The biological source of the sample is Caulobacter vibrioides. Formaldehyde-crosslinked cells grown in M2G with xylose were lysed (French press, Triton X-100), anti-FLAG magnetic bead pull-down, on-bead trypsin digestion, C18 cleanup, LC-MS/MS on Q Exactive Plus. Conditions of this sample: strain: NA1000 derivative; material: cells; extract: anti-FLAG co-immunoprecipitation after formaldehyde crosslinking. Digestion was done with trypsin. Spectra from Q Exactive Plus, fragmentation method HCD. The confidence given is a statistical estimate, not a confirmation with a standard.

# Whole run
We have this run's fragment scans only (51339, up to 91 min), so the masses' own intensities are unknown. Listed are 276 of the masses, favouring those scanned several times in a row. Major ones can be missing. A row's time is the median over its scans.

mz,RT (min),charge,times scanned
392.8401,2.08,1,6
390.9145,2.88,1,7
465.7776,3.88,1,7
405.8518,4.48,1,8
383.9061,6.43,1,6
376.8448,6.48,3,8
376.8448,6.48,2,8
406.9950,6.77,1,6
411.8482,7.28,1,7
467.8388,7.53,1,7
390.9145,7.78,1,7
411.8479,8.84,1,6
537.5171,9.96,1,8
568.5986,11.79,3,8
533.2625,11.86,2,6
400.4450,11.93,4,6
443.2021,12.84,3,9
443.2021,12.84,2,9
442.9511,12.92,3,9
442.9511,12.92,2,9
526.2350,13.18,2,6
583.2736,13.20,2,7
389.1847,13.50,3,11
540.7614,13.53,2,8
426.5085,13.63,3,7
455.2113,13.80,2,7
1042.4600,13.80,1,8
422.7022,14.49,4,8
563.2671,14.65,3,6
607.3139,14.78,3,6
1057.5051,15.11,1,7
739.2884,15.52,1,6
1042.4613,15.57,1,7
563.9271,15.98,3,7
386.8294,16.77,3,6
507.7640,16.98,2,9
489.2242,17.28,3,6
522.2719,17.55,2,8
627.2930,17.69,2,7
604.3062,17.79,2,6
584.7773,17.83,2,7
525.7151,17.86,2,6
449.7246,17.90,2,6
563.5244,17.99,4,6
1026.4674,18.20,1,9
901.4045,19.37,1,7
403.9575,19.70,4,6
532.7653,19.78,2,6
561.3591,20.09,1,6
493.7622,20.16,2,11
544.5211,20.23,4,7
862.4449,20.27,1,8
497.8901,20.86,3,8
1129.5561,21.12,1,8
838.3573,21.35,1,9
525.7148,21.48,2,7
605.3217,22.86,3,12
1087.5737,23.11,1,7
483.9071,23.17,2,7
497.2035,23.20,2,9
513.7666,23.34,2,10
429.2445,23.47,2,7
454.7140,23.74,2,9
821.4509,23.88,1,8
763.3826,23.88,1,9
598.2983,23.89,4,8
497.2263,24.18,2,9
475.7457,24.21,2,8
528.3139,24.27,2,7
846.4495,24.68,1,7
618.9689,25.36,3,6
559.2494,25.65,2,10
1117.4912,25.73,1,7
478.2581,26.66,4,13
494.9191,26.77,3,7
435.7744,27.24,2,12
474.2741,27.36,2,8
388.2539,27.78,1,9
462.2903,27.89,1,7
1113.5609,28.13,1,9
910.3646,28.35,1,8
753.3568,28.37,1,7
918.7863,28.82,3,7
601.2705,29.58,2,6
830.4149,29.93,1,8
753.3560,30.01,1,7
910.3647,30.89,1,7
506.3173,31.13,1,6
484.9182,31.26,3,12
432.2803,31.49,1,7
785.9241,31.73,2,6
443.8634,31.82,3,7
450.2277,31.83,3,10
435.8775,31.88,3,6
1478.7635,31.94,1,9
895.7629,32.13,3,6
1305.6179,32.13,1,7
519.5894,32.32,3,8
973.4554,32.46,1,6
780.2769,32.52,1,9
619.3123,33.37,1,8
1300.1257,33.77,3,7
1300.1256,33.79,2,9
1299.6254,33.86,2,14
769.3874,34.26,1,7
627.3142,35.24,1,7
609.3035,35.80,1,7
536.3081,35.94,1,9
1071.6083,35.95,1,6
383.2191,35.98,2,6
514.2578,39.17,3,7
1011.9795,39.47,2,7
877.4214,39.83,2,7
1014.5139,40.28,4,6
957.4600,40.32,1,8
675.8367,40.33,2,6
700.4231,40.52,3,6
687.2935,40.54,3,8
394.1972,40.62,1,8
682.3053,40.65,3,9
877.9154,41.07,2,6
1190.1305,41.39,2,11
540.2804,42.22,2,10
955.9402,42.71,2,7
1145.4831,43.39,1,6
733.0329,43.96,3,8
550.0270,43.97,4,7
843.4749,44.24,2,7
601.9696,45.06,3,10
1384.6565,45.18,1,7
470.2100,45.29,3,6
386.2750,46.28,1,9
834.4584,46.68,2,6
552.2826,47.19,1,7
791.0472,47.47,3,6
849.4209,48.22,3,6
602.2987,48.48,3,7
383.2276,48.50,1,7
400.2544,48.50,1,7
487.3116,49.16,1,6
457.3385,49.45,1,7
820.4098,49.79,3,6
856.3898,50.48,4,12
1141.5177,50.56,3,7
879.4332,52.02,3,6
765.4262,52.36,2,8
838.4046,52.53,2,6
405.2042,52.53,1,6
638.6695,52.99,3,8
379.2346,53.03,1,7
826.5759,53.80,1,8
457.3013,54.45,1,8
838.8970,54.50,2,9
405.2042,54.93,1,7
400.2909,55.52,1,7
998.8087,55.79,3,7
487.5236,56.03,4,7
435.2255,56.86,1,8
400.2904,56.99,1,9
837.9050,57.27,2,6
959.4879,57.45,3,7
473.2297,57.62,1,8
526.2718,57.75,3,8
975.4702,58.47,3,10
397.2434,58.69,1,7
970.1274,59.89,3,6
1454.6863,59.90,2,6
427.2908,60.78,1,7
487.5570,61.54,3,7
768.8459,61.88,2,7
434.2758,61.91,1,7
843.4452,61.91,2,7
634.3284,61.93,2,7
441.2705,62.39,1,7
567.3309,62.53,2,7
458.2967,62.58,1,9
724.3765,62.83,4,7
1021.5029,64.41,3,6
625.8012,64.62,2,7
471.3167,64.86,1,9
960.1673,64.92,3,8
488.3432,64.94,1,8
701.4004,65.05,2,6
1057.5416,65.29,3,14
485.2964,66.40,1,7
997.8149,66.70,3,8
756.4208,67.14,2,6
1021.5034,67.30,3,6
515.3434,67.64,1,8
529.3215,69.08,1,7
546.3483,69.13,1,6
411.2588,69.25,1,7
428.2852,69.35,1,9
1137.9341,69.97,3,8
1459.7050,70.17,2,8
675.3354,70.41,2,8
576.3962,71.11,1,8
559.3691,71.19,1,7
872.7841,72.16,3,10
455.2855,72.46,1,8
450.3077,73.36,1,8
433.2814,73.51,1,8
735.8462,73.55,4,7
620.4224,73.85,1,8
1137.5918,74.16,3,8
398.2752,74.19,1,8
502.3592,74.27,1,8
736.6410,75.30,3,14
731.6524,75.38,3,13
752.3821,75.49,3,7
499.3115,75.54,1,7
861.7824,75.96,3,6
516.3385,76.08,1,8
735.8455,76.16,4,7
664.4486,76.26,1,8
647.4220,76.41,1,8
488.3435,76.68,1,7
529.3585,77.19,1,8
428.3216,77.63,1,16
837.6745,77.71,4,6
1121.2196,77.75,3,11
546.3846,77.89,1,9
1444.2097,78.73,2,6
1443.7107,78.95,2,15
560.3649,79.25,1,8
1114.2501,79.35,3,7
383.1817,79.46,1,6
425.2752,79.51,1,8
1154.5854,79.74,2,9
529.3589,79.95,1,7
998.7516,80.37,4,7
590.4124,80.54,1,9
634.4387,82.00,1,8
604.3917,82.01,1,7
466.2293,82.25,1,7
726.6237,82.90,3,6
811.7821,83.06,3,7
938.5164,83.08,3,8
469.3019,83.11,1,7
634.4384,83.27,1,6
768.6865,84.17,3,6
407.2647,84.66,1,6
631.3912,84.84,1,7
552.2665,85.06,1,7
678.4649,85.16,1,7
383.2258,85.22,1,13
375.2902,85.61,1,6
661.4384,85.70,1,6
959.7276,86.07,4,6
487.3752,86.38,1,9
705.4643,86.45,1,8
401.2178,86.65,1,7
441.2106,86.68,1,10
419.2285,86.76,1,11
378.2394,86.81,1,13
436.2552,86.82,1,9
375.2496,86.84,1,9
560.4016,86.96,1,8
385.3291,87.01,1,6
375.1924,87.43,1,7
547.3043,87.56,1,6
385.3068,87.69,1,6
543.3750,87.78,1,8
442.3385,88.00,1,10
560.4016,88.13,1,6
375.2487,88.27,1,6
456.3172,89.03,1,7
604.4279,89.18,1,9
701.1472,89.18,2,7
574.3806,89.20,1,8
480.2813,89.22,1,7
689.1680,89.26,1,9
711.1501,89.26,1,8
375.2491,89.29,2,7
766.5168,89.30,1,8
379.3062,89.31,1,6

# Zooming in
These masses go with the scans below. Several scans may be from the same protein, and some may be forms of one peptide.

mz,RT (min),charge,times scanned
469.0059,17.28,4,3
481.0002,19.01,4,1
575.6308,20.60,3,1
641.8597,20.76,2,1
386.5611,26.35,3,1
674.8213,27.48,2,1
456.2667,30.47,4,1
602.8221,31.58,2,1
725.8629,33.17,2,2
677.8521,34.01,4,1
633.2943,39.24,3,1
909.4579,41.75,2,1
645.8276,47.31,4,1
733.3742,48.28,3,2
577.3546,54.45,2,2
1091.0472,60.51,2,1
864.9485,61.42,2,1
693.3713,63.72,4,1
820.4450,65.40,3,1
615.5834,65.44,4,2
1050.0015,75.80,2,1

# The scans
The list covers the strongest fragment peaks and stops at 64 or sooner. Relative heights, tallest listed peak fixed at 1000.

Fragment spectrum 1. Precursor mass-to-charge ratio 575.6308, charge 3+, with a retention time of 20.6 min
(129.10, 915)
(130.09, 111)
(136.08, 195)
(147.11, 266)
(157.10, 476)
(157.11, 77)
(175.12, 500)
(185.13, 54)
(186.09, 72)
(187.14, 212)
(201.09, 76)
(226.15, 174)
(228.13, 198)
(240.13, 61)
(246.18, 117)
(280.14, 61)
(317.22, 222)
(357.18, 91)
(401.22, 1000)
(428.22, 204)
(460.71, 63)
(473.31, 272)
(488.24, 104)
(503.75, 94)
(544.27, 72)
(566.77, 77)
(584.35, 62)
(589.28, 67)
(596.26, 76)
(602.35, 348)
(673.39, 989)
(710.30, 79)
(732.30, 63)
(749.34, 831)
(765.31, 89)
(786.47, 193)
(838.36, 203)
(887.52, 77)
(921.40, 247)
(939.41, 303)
Best hit: GVAAHC[+57.0215]GGQTIAEGVAVK 99%
Source protein: L-threonine dehydratase catabolic TdcB (CCNA_03750, A0A0H3CE74)
Explained peaks:
  129.10 a2
  130.09 y1-17
  147.11 y1
  157.10 b2
  185.13 int IA
  186.09 int GQ
  201.09 int AE
  228.13 b3
  246.18 y2
  280.14 int AAH
  317.22 y3
  357.18 int AEGV
  473.31 y5
  596.26 b6
  602.35 y6
  673.39 y7
  710.30 b8
  786.47 y8
  838.36 b9
  887.52 y9
  921.40 b10-18
  939.41 b10

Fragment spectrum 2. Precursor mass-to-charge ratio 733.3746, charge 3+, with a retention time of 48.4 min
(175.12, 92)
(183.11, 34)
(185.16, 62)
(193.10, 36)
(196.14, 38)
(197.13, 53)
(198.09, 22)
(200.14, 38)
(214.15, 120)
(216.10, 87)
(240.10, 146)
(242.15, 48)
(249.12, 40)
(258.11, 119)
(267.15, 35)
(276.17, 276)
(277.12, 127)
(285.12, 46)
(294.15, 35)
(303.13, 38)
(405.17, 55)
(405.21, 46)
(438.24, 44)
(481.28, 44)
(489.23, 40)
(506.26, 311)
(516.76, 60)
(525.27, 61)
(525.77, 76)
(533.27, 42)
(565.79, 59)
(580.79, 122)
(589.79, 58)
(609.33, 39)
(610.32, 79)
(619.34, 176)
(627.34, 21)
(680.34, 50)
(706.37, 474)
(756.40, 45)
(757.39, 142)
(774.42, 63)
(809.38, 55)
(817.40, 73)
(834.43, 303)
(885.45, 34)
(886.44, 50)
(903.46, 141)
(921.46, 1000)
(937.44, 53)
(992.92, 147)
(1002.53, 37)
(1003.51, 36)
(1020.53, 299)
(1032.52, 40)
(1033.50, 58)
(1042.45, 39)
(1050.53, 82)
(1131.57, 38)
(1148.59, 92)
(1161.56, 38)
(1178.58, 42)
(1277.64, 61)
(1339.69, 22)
Best hit: QIKQEFFEQVSQSITETR 95%
Source protein: Membrane fusion protein (MFP) family protein (rsaE, A0A0H3C6E1)
Explained peaks:
  175.12 y1
  198.09 int SQ-18
  214.15 a2
  216.10 int SQ
  240.10 int QE-18
  242.15 b2
  249.12 int EF-28
  258.11 int QE
  276.17 y2
  277.12 int EF
  285.12 int SQS-18
  303.13 int SQS
  405.17 int QEF
  405.21 y3
  481.28 b4-17
  489.23 y4-17
  506.26 y4
  516.76 b8-18(2+)
  525.77 b8(2+)
  533.27 int KQEF
  565.79 y10-18(2+)
  580.79 b9-18(2+)
  589.79 b9(2+)
  609.33 b5-18
  610.32 b5-17
  619.34 y5
  627.34 b5
  706.37 y6
  756.40 b6-18
  757.39 b6-17
  774.42 b6
  817.40 y7-17
  834.43 y7
  921.46 y8
  1002.53 y9-18
  1003.51 y9-17
  1020.53 y9
  1032.52 b8-18
  1033.50 b8-17
  1050.53 b8
  1131.57 y10-17
  1148.59 y10
  1161.56 b9-17
  1178.58 b9

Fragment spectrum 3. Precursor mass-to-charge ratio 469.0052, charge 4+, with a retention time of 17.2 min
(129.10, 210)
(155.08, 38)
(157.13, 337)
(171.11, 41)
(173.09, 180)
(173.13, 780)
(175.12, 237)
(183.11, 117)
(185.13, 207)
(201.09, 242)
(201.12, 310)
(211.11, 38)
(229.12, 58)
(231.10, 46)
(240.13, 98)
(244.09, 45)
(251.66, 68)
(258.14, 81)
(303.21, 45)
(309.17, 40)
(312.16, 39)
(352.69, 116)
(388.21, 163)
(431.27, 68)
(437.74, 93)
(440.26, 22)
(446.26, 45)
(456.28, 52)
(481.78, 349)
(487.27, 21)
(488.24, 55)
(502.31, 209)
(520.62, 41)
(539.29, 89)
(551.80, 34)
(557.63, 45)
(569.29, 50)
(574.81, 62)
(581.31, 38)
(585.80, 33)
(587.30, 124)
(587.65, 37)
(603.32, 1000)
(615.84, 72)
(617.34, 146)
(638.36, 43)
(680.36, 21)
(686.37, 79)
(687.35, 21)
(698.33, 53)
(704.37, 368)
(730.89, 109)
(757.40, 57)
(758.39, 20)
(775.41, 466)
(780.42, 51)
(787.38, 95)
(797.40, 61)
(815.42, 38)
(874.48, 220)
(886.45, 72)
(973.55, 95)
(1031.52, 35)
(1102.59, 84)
Best hit: LAEVTEKEVVASDAQKR 99%
Source protein: Membrane fusion protein (MFP) family protein (rsaE, A0A0H3C6E1)
Explained peaks:
  157.13 a2
  171.11 int VA
  173.09 int AE-28
  173.13 int VT-28
  175.12 y1
  183.11 int VT-18
  185.13 b2
  201.09 int AE
  201.12 int VT
  211.11 int EV-18
  229.12 int EV
  231.10 int TE
  240.13 int EK-18
  251.66 y4(2+)
  258.14 int EK
  303.21 y2
  309.17 y5(2+)
  352.69 y6(2+)
  388.21 y7(2+)
  431.27 y3
  437.74 y8(2+)
  456.28 int KEVV
  487.27 y9(2+)
  488.24 int TEKE
  502.31 y4
  520.62 y14(3+)
  551.80 y10(2+)
  587.30 y16(3+)
  615.84 y11(2+)
  617.34 y5
  680.36 y12(2+)
  704.37 y6
  730.89 y13(2+)
  757.40 y7-18
  758.39 y7-17
  775.41 y7
  780.42 y14(2+)
  874.48 y8
  973.55 y9
  1102.59 y10

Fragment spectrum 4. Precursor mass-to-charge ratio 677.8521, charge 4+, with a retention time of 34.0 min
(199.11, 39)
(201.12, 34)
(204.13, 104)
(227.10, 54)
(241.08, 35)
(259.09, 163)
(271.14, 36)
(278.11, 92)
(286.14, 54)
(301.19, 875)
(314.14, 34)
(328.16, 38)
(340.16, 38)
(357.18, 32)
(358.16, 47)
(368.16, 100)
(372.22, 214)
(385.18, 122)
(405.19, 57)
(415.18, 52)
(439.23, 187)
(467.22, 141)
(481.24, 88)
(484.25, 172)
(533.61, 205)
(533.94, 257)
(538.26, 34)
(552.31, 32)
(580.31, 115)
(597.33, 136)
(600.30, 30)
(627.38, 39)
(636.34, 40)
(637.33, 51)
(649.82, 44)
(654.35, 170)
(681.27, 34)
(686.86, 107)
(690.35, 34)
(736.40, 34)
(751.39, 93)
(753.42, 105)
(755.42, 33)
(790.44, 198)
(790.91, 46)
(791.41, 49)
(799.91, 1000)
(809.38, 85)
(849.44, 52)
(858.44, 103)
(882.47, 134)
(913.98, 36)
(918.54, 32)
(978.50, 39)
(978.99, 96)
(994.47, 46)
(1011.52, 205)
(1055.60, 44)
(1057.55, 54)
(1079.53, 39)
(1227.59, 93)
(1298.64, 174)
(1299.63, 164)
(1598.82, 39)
Best hit: VGGGNVIGVEEVPESETHKYGVVAPGK 99%
Source protein: UTP--glucose-1-phosphate uridylyltransferase (CCNA_03752, A0A0H3CCD6)
Explained peaks:
  199.11 int PE-28
  204.13 y2
  227.10 int PE
  241.08 int EE-18
  259.09 int EE
  271.14 b4
  286.14 int GVE
  301.19 y3
  314.14 int PES
  328.16 int GGNV
  357.18 a5
  358.16 int VEE
  368.16 b5-17
  372.22 y4
  385.18 b5
  415.18 int GVEE
  467.22 b6-17
  484.25 b6
  533.61 y15(3+)
  533.94 y15(3+) isotope
  580.31 b7-17
  597.33 b7
  627.38 y7
  636.34 b8-18
  637.33 b8-17
  654.35 b8
  686.86 y13(2+)
  736.40 b9-17
  751.39 y14(2+)
  753.42 b9
  790.44 y8
  790.91 y15-18(2+)
  791.41 y15-18(2+) isotope
  799.91 y15(2+)
  849.44 y16(2+)
  882.47 b10
  913.98 y17(2+)
  918.54 y9
  978.50 y18(2+)
  994.47 b11-17
  1011.52 b11
  1055.60 y10
  1598.82 y15

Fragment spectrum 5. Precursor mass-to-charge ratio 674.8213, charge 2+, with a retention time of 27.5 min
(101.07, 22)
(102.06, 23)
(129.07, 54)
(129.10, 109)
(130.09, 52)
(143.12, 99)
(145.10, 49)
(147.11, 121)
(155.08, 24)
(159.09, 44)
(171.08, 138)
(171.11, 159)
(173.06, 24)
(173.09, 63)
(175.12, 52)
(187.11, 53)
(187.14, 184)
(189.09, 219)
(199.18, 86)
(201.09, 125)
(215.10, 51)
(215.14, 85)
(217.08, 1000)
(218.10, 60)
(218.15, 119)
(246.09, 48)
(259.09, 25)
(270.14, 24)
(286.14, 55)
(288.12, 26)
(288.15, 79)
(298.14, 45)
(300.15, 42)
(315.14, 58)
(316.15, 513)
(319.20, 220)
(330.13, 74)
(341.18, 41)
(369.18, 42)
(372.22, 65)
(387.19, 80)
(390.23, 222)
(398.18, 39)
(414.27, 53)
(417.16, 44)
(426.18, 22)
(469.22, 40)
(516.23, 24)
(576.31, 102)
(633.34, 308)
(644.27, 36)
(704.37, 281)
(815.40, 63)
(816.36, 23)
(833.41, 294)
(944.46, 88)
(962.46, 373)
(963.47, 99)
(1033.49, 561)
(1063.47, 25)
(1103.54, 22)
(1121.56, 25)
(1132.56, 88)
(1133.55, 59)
Best hit: TDVAEEAGWATAK 99%
Source protein: Acetylglutamate kinase (argB, B8GYF5)
Explained peaks:
  101.07 int AG-28
  102.06 E immonium
  129.07 int AG
  129.10 y1-18
  130.09 y1-17
  143.12 int VA-28
  145.10 int AT-28
  147.11 y1
  155.08 int AT-18
  159.09 W immonium
  171.11 int VA
  173.09 int AT
  187.11 int DV-28
  189.09 a2
  201.09 int AE
  215.10 int DV
  217.08 b2
  218.15 y2
  259.09 int EE
  286.14 int DVA
  288.15 a3
  298.14 b3-18
  300.15 int VAE
  315.14 int AGW
  316.15 b3
  319.20 y3
  330.13 int AEE
  369.18 b4-18
  372.22 y4-18
  387.19 b4
  390.23 y4
  516.23 b5
  576.31 y5
  633.34 y6
  704.37 y7
  815.40 y8-18
  833.41 y8
  962.46 y9
  1033.49 y10
  1132.56 y11

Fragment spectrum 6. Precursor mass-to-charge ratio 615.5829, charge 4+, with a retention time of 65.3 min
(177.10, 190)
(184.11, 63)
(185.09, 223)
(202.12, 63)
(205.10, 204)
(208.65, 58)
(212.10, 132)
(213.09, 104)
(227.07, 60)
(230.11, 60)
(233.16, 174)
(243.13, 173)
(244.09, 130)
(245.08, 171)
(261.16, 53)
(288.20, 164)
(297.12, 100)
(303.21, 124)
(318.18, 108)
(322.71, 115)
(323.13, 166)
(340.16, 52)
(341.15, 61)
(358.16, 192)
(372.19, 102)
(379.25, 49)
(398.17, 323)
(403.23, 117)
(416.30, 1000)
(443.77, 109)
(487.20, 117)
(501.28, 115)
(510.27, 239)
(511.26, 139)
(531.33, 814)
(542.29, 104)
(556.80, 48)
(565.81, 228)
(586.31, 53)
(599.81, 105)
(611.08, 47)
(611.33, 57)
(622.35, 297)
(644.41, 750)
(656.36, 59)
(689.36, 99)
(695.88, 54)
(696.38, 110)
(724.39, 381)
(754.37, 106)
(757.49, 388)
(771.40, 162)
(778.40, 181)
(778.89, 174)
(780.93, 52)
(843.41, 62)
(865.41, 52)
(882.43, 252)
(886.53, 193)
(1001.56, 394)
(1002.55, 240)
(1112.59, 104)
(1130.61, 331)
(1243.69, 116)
Best hit: QTQGLKDQLGFIEDELIDLRK 99%
Source protein: Membrane fusion protein (MFP) family protein (rsaE, A0A0H3C6E1)
Explained peaks:
  177.10 int GF-28
  202.12 a2
  205.10 int GF
  208.65 y3(2+)
  212.10 b2-18
  213.09 b2-17
  227.07 int ED-18
  230.11 b2
  233.16 int FI-28
  243.13 int IE
  244.09 int DQ
  245.08 int ED
  261.16 int FI
  303.21 y2
  318.18 int LGF
  322.71 y5(2+)
  340.16 b3-18
  341.15 b3-17
  358.16 int IED
  372.19 int KDQ
  379.25 y6(2+)
  398.17 b4-17
  416.30 y3
  443.77 y7(2+)
  487.20 int IEDE
  501.28 y8(2+)
  510.27 b5-18
  531.33 y4
  556.80 y9-18(2+)
  565.81 y9(2+)
  599.81 b11-18(2+)
  611.08 precursor-18(4+)
  611.33 precursor-17(4+)
  622.35 y10(2+)
  644.41 y5
  656.36 b12-18(2+)
  695.88 y11(2+)
  724.39 y12(2+)
  754.37 b7-17
  757.49 y6
  771.40 b7
  778.40 b14-18(2+)
  778.89 b14-17(2+)
  780.93 y13(2+)
  843.41 b15-17(2+)
  882.43 b8-17
  886.53 y7
  1001.56 y8
  1112.59 y9-18
  1130.61 y9
  1243.69 y10

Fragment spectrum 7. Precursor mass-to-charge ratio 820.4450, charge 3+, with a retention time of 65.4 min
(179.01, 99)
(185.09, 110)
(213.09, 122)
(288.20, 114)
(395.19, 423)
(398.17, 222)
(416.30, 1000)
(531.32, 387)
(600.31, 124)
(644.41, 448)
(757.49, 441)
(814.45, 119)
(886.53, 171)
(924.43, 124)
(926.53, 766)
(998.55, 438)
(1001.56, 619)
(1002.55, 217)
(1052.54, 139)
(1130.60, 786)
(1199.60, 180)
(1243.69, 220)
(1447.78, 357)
The same neutral mass as scan 6, at another charge and at about the same time. Recurring here: scan 6's y3, y4, y5, y6, y7, y8, y9 and y10.
Best hit: QTQGLKDQLGFIEDELIDLRK 90%
Source protein: Membrane fusion protein (MFP) family protein (rsaE, A0A0H3C6E1)
Explained peaks:
  213.09 b2-17
  398.17 b4-17
  416.30 y3
  531.32 y4
  644.41 y5
  757.49 y6
  814.45 precursor-18(3+)
  886.53 y7
  1001.56 y8
  1052.54 b10-17
  1130.60 y9
  1199.60 b11-17
  1243.69 y10
  1447.78 y12

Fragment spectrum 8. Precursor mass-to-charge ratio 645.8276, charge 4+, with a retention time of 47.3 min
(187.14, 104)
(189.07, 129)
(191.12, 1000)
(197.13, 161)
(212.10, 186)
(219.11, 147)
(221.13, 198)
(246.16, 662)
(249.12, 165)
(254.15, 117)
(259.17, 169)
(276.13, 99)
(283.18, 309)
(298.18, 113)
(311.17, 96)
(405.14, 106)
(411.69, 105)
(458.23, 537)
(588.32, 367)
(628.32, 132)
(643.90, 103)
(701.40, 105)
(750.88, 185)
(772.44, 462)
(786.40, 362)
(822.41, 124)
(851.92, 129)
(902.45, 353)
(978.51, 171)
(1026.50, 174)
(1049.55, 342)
Best hit: AFGGPVTFTMAGSGHIAGVINHPDAR 90%
Source protein: Poly(3-hydroxyalkanoate) polymerase (CCNA_01444, A0A0H3C9D4)
Explained peaks:
  191.12 a2
  197.13 int PV
  212.10 int GGP
  219.11 b2
  221.13 int TF-28
  246.16 y2
  249.12 int TF
  254.15 int GPV
  276.13 b3
  298.18 int PVT
  311.17 int GGPV
  458.23 y4
  750.88 y15(2+)
  786.40 y16(2+)
  822.41 y7
  851.92 y17(2+)
  902.45 y18(2+)
  978.51 y9
  1026.50 y20(2+)
  1049.55 y10

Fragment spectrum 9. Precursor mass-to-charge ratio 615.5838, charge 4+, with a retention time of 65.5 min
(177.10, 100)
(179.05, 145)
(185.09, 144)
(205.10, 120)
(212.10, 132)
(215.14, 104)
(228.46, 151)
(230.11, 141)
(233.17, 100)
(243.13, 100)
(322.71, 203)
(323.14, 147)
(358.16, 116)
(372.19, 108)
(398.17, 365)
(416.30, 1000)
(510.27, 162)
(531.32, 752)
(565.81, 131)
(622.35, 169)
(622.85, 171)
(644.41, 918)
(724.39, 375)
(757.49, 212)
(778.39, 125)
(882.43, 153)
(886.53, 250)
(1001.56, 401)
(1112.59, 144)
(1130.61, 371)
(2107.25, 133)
The same precursor as scan 6 and at about the same time. Shared peaks include that scan's y5, y5(2+), y6, y8, y9, y9(2+), y10(2+) and y12(2+).
Best hit: QTQGLKDQLGFIEDELIDLRK 99%
Source protein: Membrane fusion protein (MFP) family protein (rsaE, A0A0H3C6E1)
Explained peaks:
  177.10 int GF-28
  205.10 int GF
  212.10 b2-18
  215.14 int IE-28
  230.11 b2
  243.13 int IE
  322.71 y5(2+)
  358.16 int IED
  372.19 int KDQ
  398.17 b4-17
  416.30 y3
  510.27 b5-18
  531.32 y4
  565.81 y9(2+)
  622.35 y10(2+)
  622.85 y10(2+) isotope
  644.41 y5
  724.39 y12(2+)
  757.49 y6
  778.39 b14-18(2+)
  882.43 b8-17
  1001.56 y8
  1112.59 y9-18
  1130.61 y9

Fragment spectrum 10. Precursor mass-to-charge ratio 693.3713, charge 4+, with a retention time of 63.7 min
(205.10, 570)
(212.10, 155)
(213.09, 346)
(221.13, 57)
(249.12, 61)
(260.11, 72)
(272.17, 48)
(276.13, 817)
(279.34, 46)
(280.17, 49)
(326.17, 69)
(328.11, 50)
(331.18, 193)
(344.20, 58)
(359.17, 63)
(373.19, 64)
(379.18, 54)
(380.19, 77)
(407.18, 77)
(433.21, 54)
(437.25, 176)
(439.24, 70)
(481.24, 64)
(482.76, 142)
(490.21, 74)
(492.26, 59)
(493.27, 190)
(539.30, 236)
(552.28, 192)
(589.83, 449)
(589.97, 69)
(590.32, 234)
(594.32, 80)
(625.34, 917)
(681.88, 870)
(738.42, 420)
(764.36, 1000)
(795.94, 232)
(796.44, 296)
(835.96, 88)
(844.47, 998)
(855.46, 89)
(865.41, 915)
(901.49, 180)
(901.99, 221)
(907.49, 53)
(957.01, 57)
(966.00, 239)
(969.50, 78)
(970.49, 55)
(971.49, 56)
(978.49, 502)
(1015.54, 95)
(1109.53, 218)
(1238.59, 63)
Best hit: GGPPALTFVENPDILATLSASGPHRPR 99%
Source protein: Coenzyme A biosynthesis bifunctional protein CoaBC (coaBC, A0A0H3CEG5)
Explained peaks:
  212.10 b3
  213.09 int PD
  221.13 int TF-28
  249.12 int TF
  272.17 y2
  326.17 int PDI
  380.19 b5
  439.24 y8(2+)
  482.76 y9(2+)
  493.27 b6
  539.30 y10(2+)
  589.83 y11(2+)
  594.32 b7
  625.34 y12(2+)
  681.88 y13(2+)
  738.42 y14(2+)
  795.94 y15(2+)
  796.44 y15(2+) isotope
  835.96 y16-17(2+)
  844.47 y16(2+)
  901.49 y17(2+)
  901.99 y17(2+) isotope
  957.01 y18-18(2+)
  966.00 y18(2+)
  969.50 b10
  1015.54 y19(2+)
Another precursor seems to contribute: FGAMLTPDDYVR/2 at m/z 692.83, with b2 205.10, b3 276.13, b4 407.18, y3 437.25, y4 552.28, y6 764.36, y7 865.41, y8 978.49, y9 1109.53

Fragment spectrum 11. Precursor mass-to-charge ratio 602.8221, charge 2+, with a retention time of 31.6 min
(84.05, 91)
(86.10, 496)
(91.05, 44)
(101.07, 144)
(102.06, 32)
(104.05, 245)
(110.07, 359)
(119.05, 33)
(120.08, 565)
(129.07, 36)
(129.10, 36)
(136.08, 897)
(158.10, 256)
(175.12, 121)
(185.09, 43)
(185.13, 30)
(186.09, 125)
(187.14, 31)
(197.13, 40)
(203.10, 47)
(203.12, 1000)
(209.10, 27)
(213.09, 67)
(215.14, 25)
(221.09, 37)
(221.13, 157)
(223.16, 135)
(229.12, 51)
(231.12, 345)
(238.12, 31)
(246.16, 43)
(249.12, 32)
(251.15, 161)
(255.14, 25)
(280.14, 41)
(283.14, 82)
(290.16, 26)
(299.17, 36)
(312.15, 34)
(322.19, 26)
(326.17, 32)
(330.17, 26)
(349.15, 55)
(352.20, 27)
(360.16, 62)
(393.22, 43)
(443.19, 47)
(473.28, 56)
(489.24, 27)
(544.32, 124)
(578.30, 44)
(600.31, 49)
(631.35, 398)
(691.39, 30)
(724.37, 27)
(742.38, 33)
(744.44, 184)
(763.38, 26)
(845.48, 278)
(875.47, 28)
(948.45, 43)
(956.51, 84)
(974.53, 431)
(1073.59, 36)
Best hit: MVETLSANLAR 99%
Source protein: Poly(3-hydroxyalkanoate) polymerase (CCNA_01444, A0A0H3C9D4)
Explained peaks:
  84.05 E-18 immonium
  86.10 L/I immonium
  102.06 E immonium
  104.05 M immonium
  175.12 y1
  185.13 int LA
  186.09 int AN
  187.14 int TL-28
  197.13 int TL-18
  203.12 a2
  215.14 int TL
  229.12 int VE
  231.12 b2
  246.16 y2
  299.17 int ANL
  312.15 int VET-18
  330.17 int VET
  360.16 b3
  443.19 b4-18
  473.28 y4
  544.32 y5
  631.35 y6
  744.44 y7
  845.48 y8
  956.51 y9-18
  974.53 y9
  1073.59 y10

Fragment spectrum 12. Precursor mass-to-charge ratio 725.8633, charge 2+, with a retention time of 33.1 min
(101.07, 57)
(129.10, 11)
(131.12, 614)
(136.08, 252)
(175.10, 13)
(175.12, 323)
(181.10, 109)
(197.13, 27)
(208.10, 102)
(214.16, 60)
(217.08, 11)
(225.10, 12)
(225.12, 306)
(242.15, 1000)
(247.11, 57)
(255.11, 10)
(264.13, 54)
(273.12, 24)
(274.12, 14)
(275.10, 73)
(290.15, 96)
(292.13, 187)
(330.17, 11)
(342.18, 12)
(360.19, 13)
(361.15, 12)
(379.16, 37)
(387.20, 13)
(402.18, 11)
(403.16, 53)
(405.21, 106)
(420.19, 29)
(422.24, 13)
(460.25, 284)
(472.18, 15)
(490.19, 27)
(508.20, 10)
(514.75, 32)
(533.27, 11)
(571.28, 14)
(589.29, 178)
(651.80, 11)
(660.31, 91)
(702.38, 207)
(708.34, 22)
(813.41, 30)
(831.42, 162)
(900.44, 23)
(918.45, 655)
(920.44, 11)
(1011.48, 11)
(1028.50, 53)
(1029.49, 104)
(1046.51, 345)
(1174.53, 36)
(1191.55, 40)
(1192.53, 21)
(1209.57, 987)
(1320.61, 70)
Best hit: LQYQSEIEGIDR 99%
Source protein: Membrane fusion protein (MFP) family protein (rsaE, A0A0H3C6E1)
Explained peaks:
  101.07 Q immonium
  136.08 Y immonium
  175.12 y1
  214.16 a2
  217.08 int SE
  225.12 b2-17
  242.15 b2
  264.13 int QY-28
  273.12 y2-17
  290.15 y2
  292.13 int QY
  330.17 int SEI
  361.15 int YQS-18
  379.16 int YQS
  387.20 b3-18
  405.21 b3
  420.19 int QYQ
  460.25 y4
  508.20 int YQSE
  514.75 y9-18(2+)
  533.27 b4
  571.28 y5-18
  589.29 y5
  660.31 y11-18(2+)
  702.38 y6
  813.41 y7-18
  831.42 y7
  900.44 y8-18
  918.45 y8
  1028.50 y9-18
  1029.49 y9-17
  1046.51 y9
  1209.57 y10
  1320.61 y11-17

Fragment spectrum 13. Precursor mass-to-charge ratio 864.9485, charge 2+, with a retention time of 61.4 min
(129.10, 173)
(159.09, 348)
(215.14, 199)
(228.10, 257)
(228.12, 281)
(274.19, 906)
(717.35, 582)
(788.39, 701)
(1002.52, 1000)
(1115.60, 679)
Best hit: EIANWITLAGAEADVR 90%
Source protein: Acetylglutamate kinase (argB, B8GYF5)
Explained peaks:
  159.09 W immonium
  215.14 a2
  274.19 y2
  717.35 y7
  788.39 y8
  1002.52 y10
  1115.60 y11

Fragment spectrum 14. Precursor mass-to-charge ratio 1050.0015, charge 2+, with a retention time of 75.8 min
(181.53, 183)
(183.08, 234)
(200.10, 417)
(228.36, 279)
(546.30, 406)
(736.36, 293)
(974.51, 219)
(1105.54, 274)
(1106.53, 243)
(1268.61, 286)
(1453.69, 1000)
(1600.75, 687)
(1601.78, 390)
Best hit: AQADLFGQYMELWQTAAR 90%
Source protein: Poly(3-hydroxyalkanoate) polymerase (CCNA_01444, A0A0H3C9D4)
Explained peaks:
  183.08 b2-17
  200.10 b2
  546.30 y5
  974.51 y8
  1105.54 y9
  1268.61 y10
  1453.69 y12
  1600.75 y13

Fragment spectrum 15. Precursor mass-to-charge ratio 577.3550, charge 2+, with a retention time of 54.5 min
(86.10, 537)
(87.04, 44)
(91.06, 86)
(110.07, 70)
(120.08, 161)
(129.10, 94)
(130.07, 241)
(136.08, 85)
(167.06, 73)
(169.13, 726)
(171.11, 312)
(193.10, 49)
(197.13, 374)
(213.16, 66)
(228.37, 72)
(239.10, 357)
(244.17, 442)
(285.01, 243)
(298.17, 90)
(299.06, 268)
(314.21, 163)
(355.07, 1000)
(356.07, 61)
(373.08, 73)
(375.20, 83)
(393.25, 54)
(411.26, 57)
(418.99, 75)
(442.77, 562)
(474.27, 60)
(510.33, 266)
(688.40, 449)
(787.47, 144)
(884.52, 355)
Best hit: LGVPVTIVMPK 99%
Source protein: L-threonine dehydratase catabolic TdcB (CCNA_03750, A0A0H3CE74)
Explained peaks:
  86.10 L/I immonium
  129.10 y1-18
  171.11 b2
  244.17 y2
  298.17 int PVT
  314.21 int VTI
  375.20 y3
  411.26 int PVTI
  442.77 y8(2+)
  474.27 y4
  510.33 int PVTIV
  688.40 y6
  787.47 y7
  884.52 y8

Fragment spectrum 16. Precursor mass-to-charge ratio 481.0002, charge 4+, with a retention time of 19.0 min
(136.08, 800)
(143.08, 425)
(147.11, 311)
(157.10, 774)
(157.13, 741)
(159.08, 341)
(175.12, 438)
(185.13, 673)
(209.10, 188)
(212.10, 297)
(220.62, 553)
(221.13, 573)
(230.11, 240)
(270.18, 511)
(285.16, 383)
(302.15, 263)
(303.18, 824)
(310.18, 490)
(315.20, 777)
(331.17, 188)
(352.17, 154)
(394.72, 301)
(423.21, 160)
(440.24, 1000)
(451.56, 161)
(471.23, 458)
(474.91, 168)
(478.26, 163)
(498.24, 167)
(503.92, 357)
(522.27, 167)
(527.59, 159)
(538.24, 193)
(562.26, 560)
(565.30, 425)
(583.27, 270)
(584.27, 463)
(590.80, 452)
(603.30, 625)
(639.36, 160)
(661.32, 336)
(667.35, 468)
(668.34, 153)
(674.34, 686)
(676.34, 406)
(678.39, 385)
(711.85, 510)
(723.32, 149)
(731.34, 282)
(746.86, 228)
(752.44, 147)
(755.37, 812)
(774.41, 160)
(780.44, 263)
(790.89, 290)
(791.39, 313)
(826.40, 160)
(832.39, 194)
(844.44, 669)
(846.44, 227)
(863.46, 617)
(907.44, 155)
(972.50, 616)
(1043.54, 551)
Best hit: GVIAASAGNHAQGLAYHGAR 99%
Source protein: L-threonine dehydratase catabolic TdcB (CCNA_03750, A0A0H3CE74)
Explained peaks:
  136.08 Y immonium
  143.08 int AA
  157.10 b2
  157.13 int IA-28
  159.08 int AS
  175.12 y1
  185.13 int IA
  209.10 int HA
  212.10 int AAS-18
  220.62 y4(2+)
  230.11 int AAS
  270.18 b3
  302.15 y5(2+)
  303.18 y3
  423.21 y4-17
  440.24 y4
  474.91 y14(3+)
  503.92 y15(3+)
  522.27 y10(2+)
  527.59 y16(3+)
  590.80 y11(2+)
  603.30 y5
  674.34 y6
  676.34 y13(2+)
  711.85 y14(2+)
  746.86 y15-17(2+)
  755.37 y15(2+)
  790.89 y16(2+)
  791.39 y16(2+) isotope
  826.40 y17(2+)
  844.44 y8
  972.50 y9
  1043.54 y10

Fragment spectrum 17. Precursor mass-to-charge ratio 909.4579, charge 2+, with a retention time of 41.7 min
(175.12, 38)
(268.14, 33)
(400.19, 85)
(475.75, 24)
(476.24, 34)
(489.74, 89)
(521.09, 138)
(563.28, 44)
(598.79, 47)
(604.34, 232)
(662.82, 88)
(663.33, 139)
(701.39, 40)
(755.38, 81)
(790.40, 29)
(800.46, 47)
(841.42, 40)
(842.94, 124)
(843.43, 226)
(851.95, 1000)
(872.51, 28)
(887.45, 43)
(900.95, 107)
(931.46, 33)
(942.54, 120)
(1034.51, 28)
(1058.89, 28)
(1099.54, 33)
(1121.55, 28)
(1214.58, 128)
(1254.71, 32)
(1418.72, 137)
Best hit: DQRPSISFPADLTSQR 99%
Source protein: Membrane fusion protein (MFP) family protein (rsaE, A0A0H3C6E1)
Explained peaks:
  175.12 y1
  400.19 b3
  598.79 b11-18(2+)
  604.34 y5
  790.40 y7
  842.94 y15-18(2+)
  843.43 y15-17(2+)
  851.95 y15(2+)
  887.45 y8
  900.95 precursor-17(2+)
  931.46 b8
  1034.51 y9
  1099.54 b10
  1121.55 y10
  1214.58 b11
  1418.72 y13

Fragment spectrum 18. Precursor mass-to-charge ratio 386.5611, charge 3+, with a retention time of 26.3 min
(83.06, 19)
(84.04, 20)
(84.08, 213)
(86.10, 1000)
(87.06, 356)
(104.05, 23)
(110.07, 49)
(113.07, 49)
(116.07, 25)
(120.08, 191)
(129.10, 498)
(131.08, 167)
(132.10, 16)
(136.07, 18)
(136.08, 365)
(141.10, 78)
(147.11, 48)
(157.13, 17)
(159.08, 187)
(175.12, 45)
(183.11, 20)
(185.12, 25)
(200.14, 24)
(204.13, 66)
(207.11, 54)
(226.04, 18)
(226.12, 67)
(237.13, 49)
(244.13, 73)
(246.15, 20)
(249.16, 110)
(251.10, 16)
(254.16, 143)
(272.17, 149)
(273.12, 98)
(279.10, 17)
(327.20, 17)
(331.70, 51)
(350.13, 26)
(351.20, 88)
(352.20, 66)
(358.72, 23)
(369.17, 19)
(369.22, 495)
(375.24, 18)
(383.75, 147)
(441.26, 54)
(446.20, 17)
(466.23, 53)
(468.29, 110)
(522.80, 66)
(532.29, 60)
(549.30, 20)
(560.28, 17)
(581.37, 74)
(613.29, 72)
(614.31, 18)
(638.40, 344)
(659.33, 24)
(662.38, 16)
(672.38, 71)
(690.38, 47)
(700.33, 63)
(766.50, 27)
Best hit: LYDKGLVPRP 99%
Source protein: Membrane fusion protein (MFP) family protein (rsaE, A0A0H3C6E1)
Explained peaks:
  84.08 K-17 immonium
  86.10 L/I immonium
  116.07 y1
  136.08 Y immonium
  185.12 y3(2+)
  244.13 int DK
  249.16 a2
  251.10 int YD-28
  254.16 y2-18
  272.17 y2
  279.10 int YD
  352.20 y3-17
  369.22 y3
  375.24 y7-17(2+)
  383.75 y7(2+)
  441.26 y8(2+)
  468.29 y4
  522.80 y9(2+)
  560.28 b5-17
  581.37 y5
  638.40 y6
  662.38 a6
  690.38 b6
  766.50 y7

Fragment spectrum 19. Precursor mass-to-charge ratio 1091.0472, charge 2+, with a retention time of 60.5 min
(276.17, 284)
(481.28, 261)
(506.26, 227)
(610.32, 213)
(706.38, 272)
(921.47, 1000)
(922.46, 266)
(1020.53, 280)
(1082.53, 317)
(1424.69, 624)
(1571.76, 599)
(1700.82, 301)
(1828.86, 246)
Compared with scan 2, the neutral mass is about 17.02 Da lighter. The peaks in common include that scan's y2, y4, y6, y8 and y9. Moved by the same mass: scan 2's b5 to 610.32.
Best hit: [-17.0265]-QIKQEFFEQVSQSITETR 99%
Source protein: Membrane fusion protein (MFP) family protein (rsaE, A0A0H3C6E1)
Explained peaks:
  276.17 y2
  481.28 b4
  506.26 y4
  610.32 b5
  706.38 y6
  921.47 y8
  1020.53 y9
  1082.53 precursor-17(2+)
  1424.69 y12
  1571.76 y13
  1700.82 y14
  1828.86 y15

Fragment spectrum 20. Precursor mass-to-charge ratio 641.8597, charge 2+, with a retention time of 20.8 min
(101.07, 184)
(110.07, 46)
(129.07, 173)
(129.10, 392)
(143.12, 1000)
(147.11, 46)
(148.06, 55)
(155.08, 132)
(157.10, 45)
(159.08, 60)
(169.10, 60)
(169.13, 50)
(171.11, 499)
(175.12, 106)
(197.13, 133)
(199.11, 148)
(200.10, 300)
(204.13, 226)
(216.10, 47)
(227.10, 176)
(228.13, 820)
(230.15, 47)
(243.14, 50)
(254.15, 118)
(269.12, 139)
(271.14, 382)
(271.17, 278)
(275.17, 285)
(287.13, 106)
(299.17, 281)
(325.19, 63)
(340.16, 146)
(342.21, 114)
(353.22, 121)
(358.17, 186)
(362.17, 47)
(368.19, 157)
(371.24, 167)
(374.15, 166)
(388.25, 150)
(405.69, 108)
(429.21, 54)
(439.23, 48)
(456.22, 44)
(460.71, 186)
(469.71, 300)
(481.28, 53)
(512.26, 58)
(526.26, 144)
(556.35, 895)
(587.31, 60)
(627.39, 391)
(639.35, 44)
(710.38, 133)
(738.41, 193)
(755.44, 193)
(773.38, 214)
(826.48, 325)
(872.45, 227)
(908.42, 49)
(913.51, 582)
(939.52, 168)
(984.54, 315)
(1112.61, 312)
Best hit: AVGAASAQAPALAGK 99%
Source protein: Sensor protein DivL (divL, Q9RQQ9)
Explained peaks:
  101.07 Q immonium
  129.07 int GA
  129.10 y1-18
  143.12 a2
  147.11 y1
  157.10 int VG
  159.08 int AS
  169.10 int AP
  171.11 b2
  200.10 int AQ
  204.13 y2
  228.13 b3
  269.12 int SAQ-18
  271.14 int AQA
  275.17 y3
  287.13 int SAQ
  299.17 b4
  353.22 int APAL
  358.17 int ASAQ
  368.19 int AQAP
  388.25 y4
  439.23 b6-18
  556.35 y6
  627.39 y7
  738.41 y8-17
  755.44 y8
  826.48 y9
  913.51 y10
  984.54 y11
  1112.61 y13

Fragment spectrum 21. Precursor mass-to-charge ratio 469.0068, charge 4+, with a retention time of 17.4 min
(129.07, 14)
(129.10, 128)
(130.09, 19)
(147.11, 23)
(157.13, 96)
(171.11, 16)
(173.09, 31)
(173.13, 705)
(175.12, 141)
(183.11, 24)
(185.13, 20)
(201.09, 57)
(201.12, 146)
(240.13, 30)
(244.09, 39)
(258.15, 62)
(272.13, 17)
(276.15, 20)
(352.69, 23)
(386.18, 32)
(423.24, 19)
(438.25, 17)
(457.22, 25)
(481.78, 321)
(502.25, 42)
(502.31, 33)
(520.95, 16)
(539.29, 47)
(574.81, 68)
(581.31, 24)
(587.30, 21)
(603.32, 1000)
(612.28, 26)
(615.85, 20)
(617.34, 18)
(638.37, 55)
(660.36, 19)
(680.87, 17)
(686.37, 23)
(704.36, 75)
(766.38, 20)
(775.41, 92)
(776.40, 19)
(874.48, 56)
The same precursor as scan 3 and at about the same time. Shared peaks include scan 3's y4, y5, y6, y6(2+), y7, y8, y11(2+) and y16(3+).
Best hit: LAEVTEKEVVASDAQKR 99%
Source protein: Membrane fusion protein (MFP) family protein (rsaE, A0A0H3C6E1)
Explained peaks:
  157.13 a2
  175.12 y1
  185.13 b2
  352.69 y6(2+)
  502.31 y4
  587.30 y16(3+)
  615.85 y11(2+)
  617.34 y5
  686.37 b13(2+)
  704.36 y6
  775.41 y7
  874.48 y8

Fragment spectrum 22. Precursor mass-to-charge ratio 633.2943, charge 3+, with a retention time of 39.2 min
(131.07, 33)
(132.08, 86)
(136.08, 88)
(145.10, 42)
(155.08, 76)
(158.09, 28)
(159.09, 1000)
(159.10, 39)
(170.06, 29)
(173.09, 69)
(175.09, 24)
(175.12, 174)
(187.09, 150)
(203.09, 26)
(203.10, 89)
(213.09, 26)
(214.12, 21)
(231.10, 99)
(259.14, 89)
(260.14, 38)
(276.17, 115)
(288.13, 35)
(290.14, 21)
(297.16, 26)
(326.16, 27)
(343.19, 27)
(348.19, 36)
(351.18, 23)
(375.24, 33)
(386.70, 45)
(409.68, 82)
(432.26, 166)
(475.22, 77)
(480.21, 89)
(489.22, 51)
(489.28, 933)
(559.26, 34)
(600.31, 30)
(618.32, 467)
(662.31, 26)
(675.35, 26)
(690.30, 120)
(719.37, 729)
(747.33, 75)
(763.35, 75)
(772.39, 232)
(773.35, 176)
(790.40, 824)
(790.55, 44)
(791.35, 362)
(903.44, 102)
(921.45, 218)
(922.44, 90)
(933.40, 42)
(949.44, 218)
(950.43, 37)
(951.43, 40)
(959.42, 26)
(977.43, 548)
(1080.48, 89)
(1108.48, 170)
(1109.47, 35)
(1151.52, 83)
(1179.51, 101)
Best hit: WRESMTWMATEGGVTR 99%
Source protein: Malonyl CoA-acyl carrier protein transacylase (CCNA_01746, A0A0H3C853)
Explained peaks:
  145.10 int AT-28
  155.08 int AT-18
  158.09 y1-17
  159.09 W immonium
  173.09 int AT
  175.09 int MA-28
  175.12 y1
  203.09 int MA
  203.10 int TE-28
  213.09 int TE-18
  214.12 int GGV
  231.10 int TE
  259.14 y2-17
  260.14 int TW-28
  276.17 y2
  288.13 int TW
  326.16 b2-17
  343.19 b2
  351.18 y7-18(2+)
  375.24 y3
  386.70 y8-18(2+)
  432.26 y4
  480.21 b7-18(2+)
  489.22 b7(2+)
  489.28 y5
  559.26 b4
  600.31 y6-18
  618.32 y6
  662.31 a5
  690.30 b5
  719.37 y7
  763.35 a6
  772.39 y8-18
  790.40 y8
  791.35 b6
  903.44 y9-18
  921.45 y9
  949.44 precursor(2+)
  959.42 b7-18
  977.43 b7
  1151.52 a9
  1179.51 b9

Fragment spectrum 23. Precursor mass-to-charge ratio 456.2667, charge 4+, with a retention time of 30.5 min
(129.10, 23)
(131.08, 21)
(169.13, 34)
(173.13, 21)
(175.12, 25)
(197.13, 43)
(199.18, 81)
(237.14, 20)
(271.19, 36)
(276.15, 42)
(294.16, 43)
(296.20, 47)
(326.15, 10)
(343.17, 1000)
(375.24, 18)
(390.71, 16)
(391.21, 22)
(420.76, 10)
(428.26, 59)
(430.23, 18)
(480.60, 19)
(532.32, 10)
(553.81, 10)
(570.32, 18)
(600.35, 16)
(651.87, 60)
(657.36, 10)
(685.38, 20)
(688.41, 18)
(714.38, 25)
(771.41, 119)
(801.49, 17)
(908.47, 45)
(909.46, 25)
Best hit: LLGVHPVVVHGGGPQISR 99%
Source protein: Acetylglutamate kinase (argB, B8GYF5)
Explained peaks:
  175.12 y1
  199.18 a2
  294.16 int GVH
  296.20 int PVV
  375.24 y3
  391.21 int GVHP
  480.60 y14(3+)
  532.32 int PVVVH
  553.81 y11(2+)
  570.32 y17(3+)
  600.35 y5
  651.87 y13(2+)
  657.36 y6
  714.38 y7
  771.41 y8
  908.47 y9

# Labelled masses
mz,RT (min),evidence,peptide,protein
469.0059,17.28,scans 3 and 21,LAEVTEKEVVASDAQKR,rsaE
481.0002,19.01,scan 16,GVIAASAGNHAQGLAYHGAR,L-threonine dehydratase catabolic TdcB (A0A0H3CE74)
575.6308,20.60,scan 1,GVAAHC[+57.0215]GGQTIAEGVAVK,L-threonine dehydratase catabolic TdcB (A0A0H3CE74)
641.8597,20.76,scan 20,AVGAASAQAPALAGK,divL
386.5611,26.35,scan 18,LYDKGLVPRP,rsaE
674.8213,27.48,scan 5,TDVAEEAGWATAK,argB
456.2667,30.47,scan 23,LLGVHPVVVHGGGPQISR,argB
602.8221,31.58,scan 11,MVETLSANLAR,Poly(3-hydroxyalkanoate) polymerase (A0A0H3C9D4)
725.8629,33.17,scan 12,LQYQSEIEGIDR,rsaE
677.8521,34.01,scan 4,VGGGNVIGVEEVPESETHKYGVVAPGK,UTP--glucose-1-phosphate uridylyltransferase (A0A0H3CCD6)
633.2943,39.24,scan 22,WRESMTWMATEGGVTR,Malonyl CoA-acyl carrier protein transacylase (A0A0H3C853)
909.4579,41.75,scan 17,DQRPSISFPADLTSQR,rsaE
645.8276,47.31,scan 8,AFGGPVTFTMAGSGHIAGVINHPDAR,Poly(3-hydroxyalkanoate) polymerase (A0A0H3C9D4)
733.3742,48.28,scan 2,QIKQEFFEQVSQSITETR,rsaE
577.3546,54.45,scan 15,LGVPVTIVMPK,L-threonine dehydratase catabolic TdcB (A0A0H3CE74)
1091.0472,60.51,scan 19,[-17.0265]-QIKQEFFEQVSQSITETR,rsaE
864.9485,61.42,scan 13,EIANWITLAGAEADVR,argB
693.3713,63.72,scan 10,GGPPALTFVENPDILATLSASGPHRPR,coaBC
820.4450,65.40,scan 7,QTQGLKDQLGFIEDELIDLRK,rsaE
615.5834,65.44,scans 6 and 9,QTQGLKDQLGFIEDELIDLRK,rsaE
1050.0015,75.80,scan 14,AQADLFGQYMELWQTAAR,Poly(3-hydroxyalkanoate) polymerase (A0A0H3C9D4)

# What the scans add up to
- Scans 1, 15 and 16: 3 peptides of L-threonine dehydratase catabolic TdcB (CCNA_03750, A0A0H3CE74). These scans cover residues 71-101 and 216-233 of its 400 residues.
- Scans 2, 3, 6, 7, 9, 12, 17, 18, 19 and 21: 6 peptides of Membrane fusion protein (MFP) family protein (rsaE, A0A0H3C6E1). These scans cover residues 118-133, 168-210, 249-266 and 269-285 of its 436 residues.
- Scans 5, 13 and 23: 3 peptides of Acetylglutamate kinase (argB, B8GYF5). These scans cover residues 2-14, 58-75 and 112-127 of its 304 residues.
- Scans 8, 11 and 14: 3 peptides of Poly(3-hydroxyalkanoate) polymerase (CCNA_01444, A0A0H3C9D4). These scans cover residues 86-96, 147-164 and 576-601 of its 672 residues.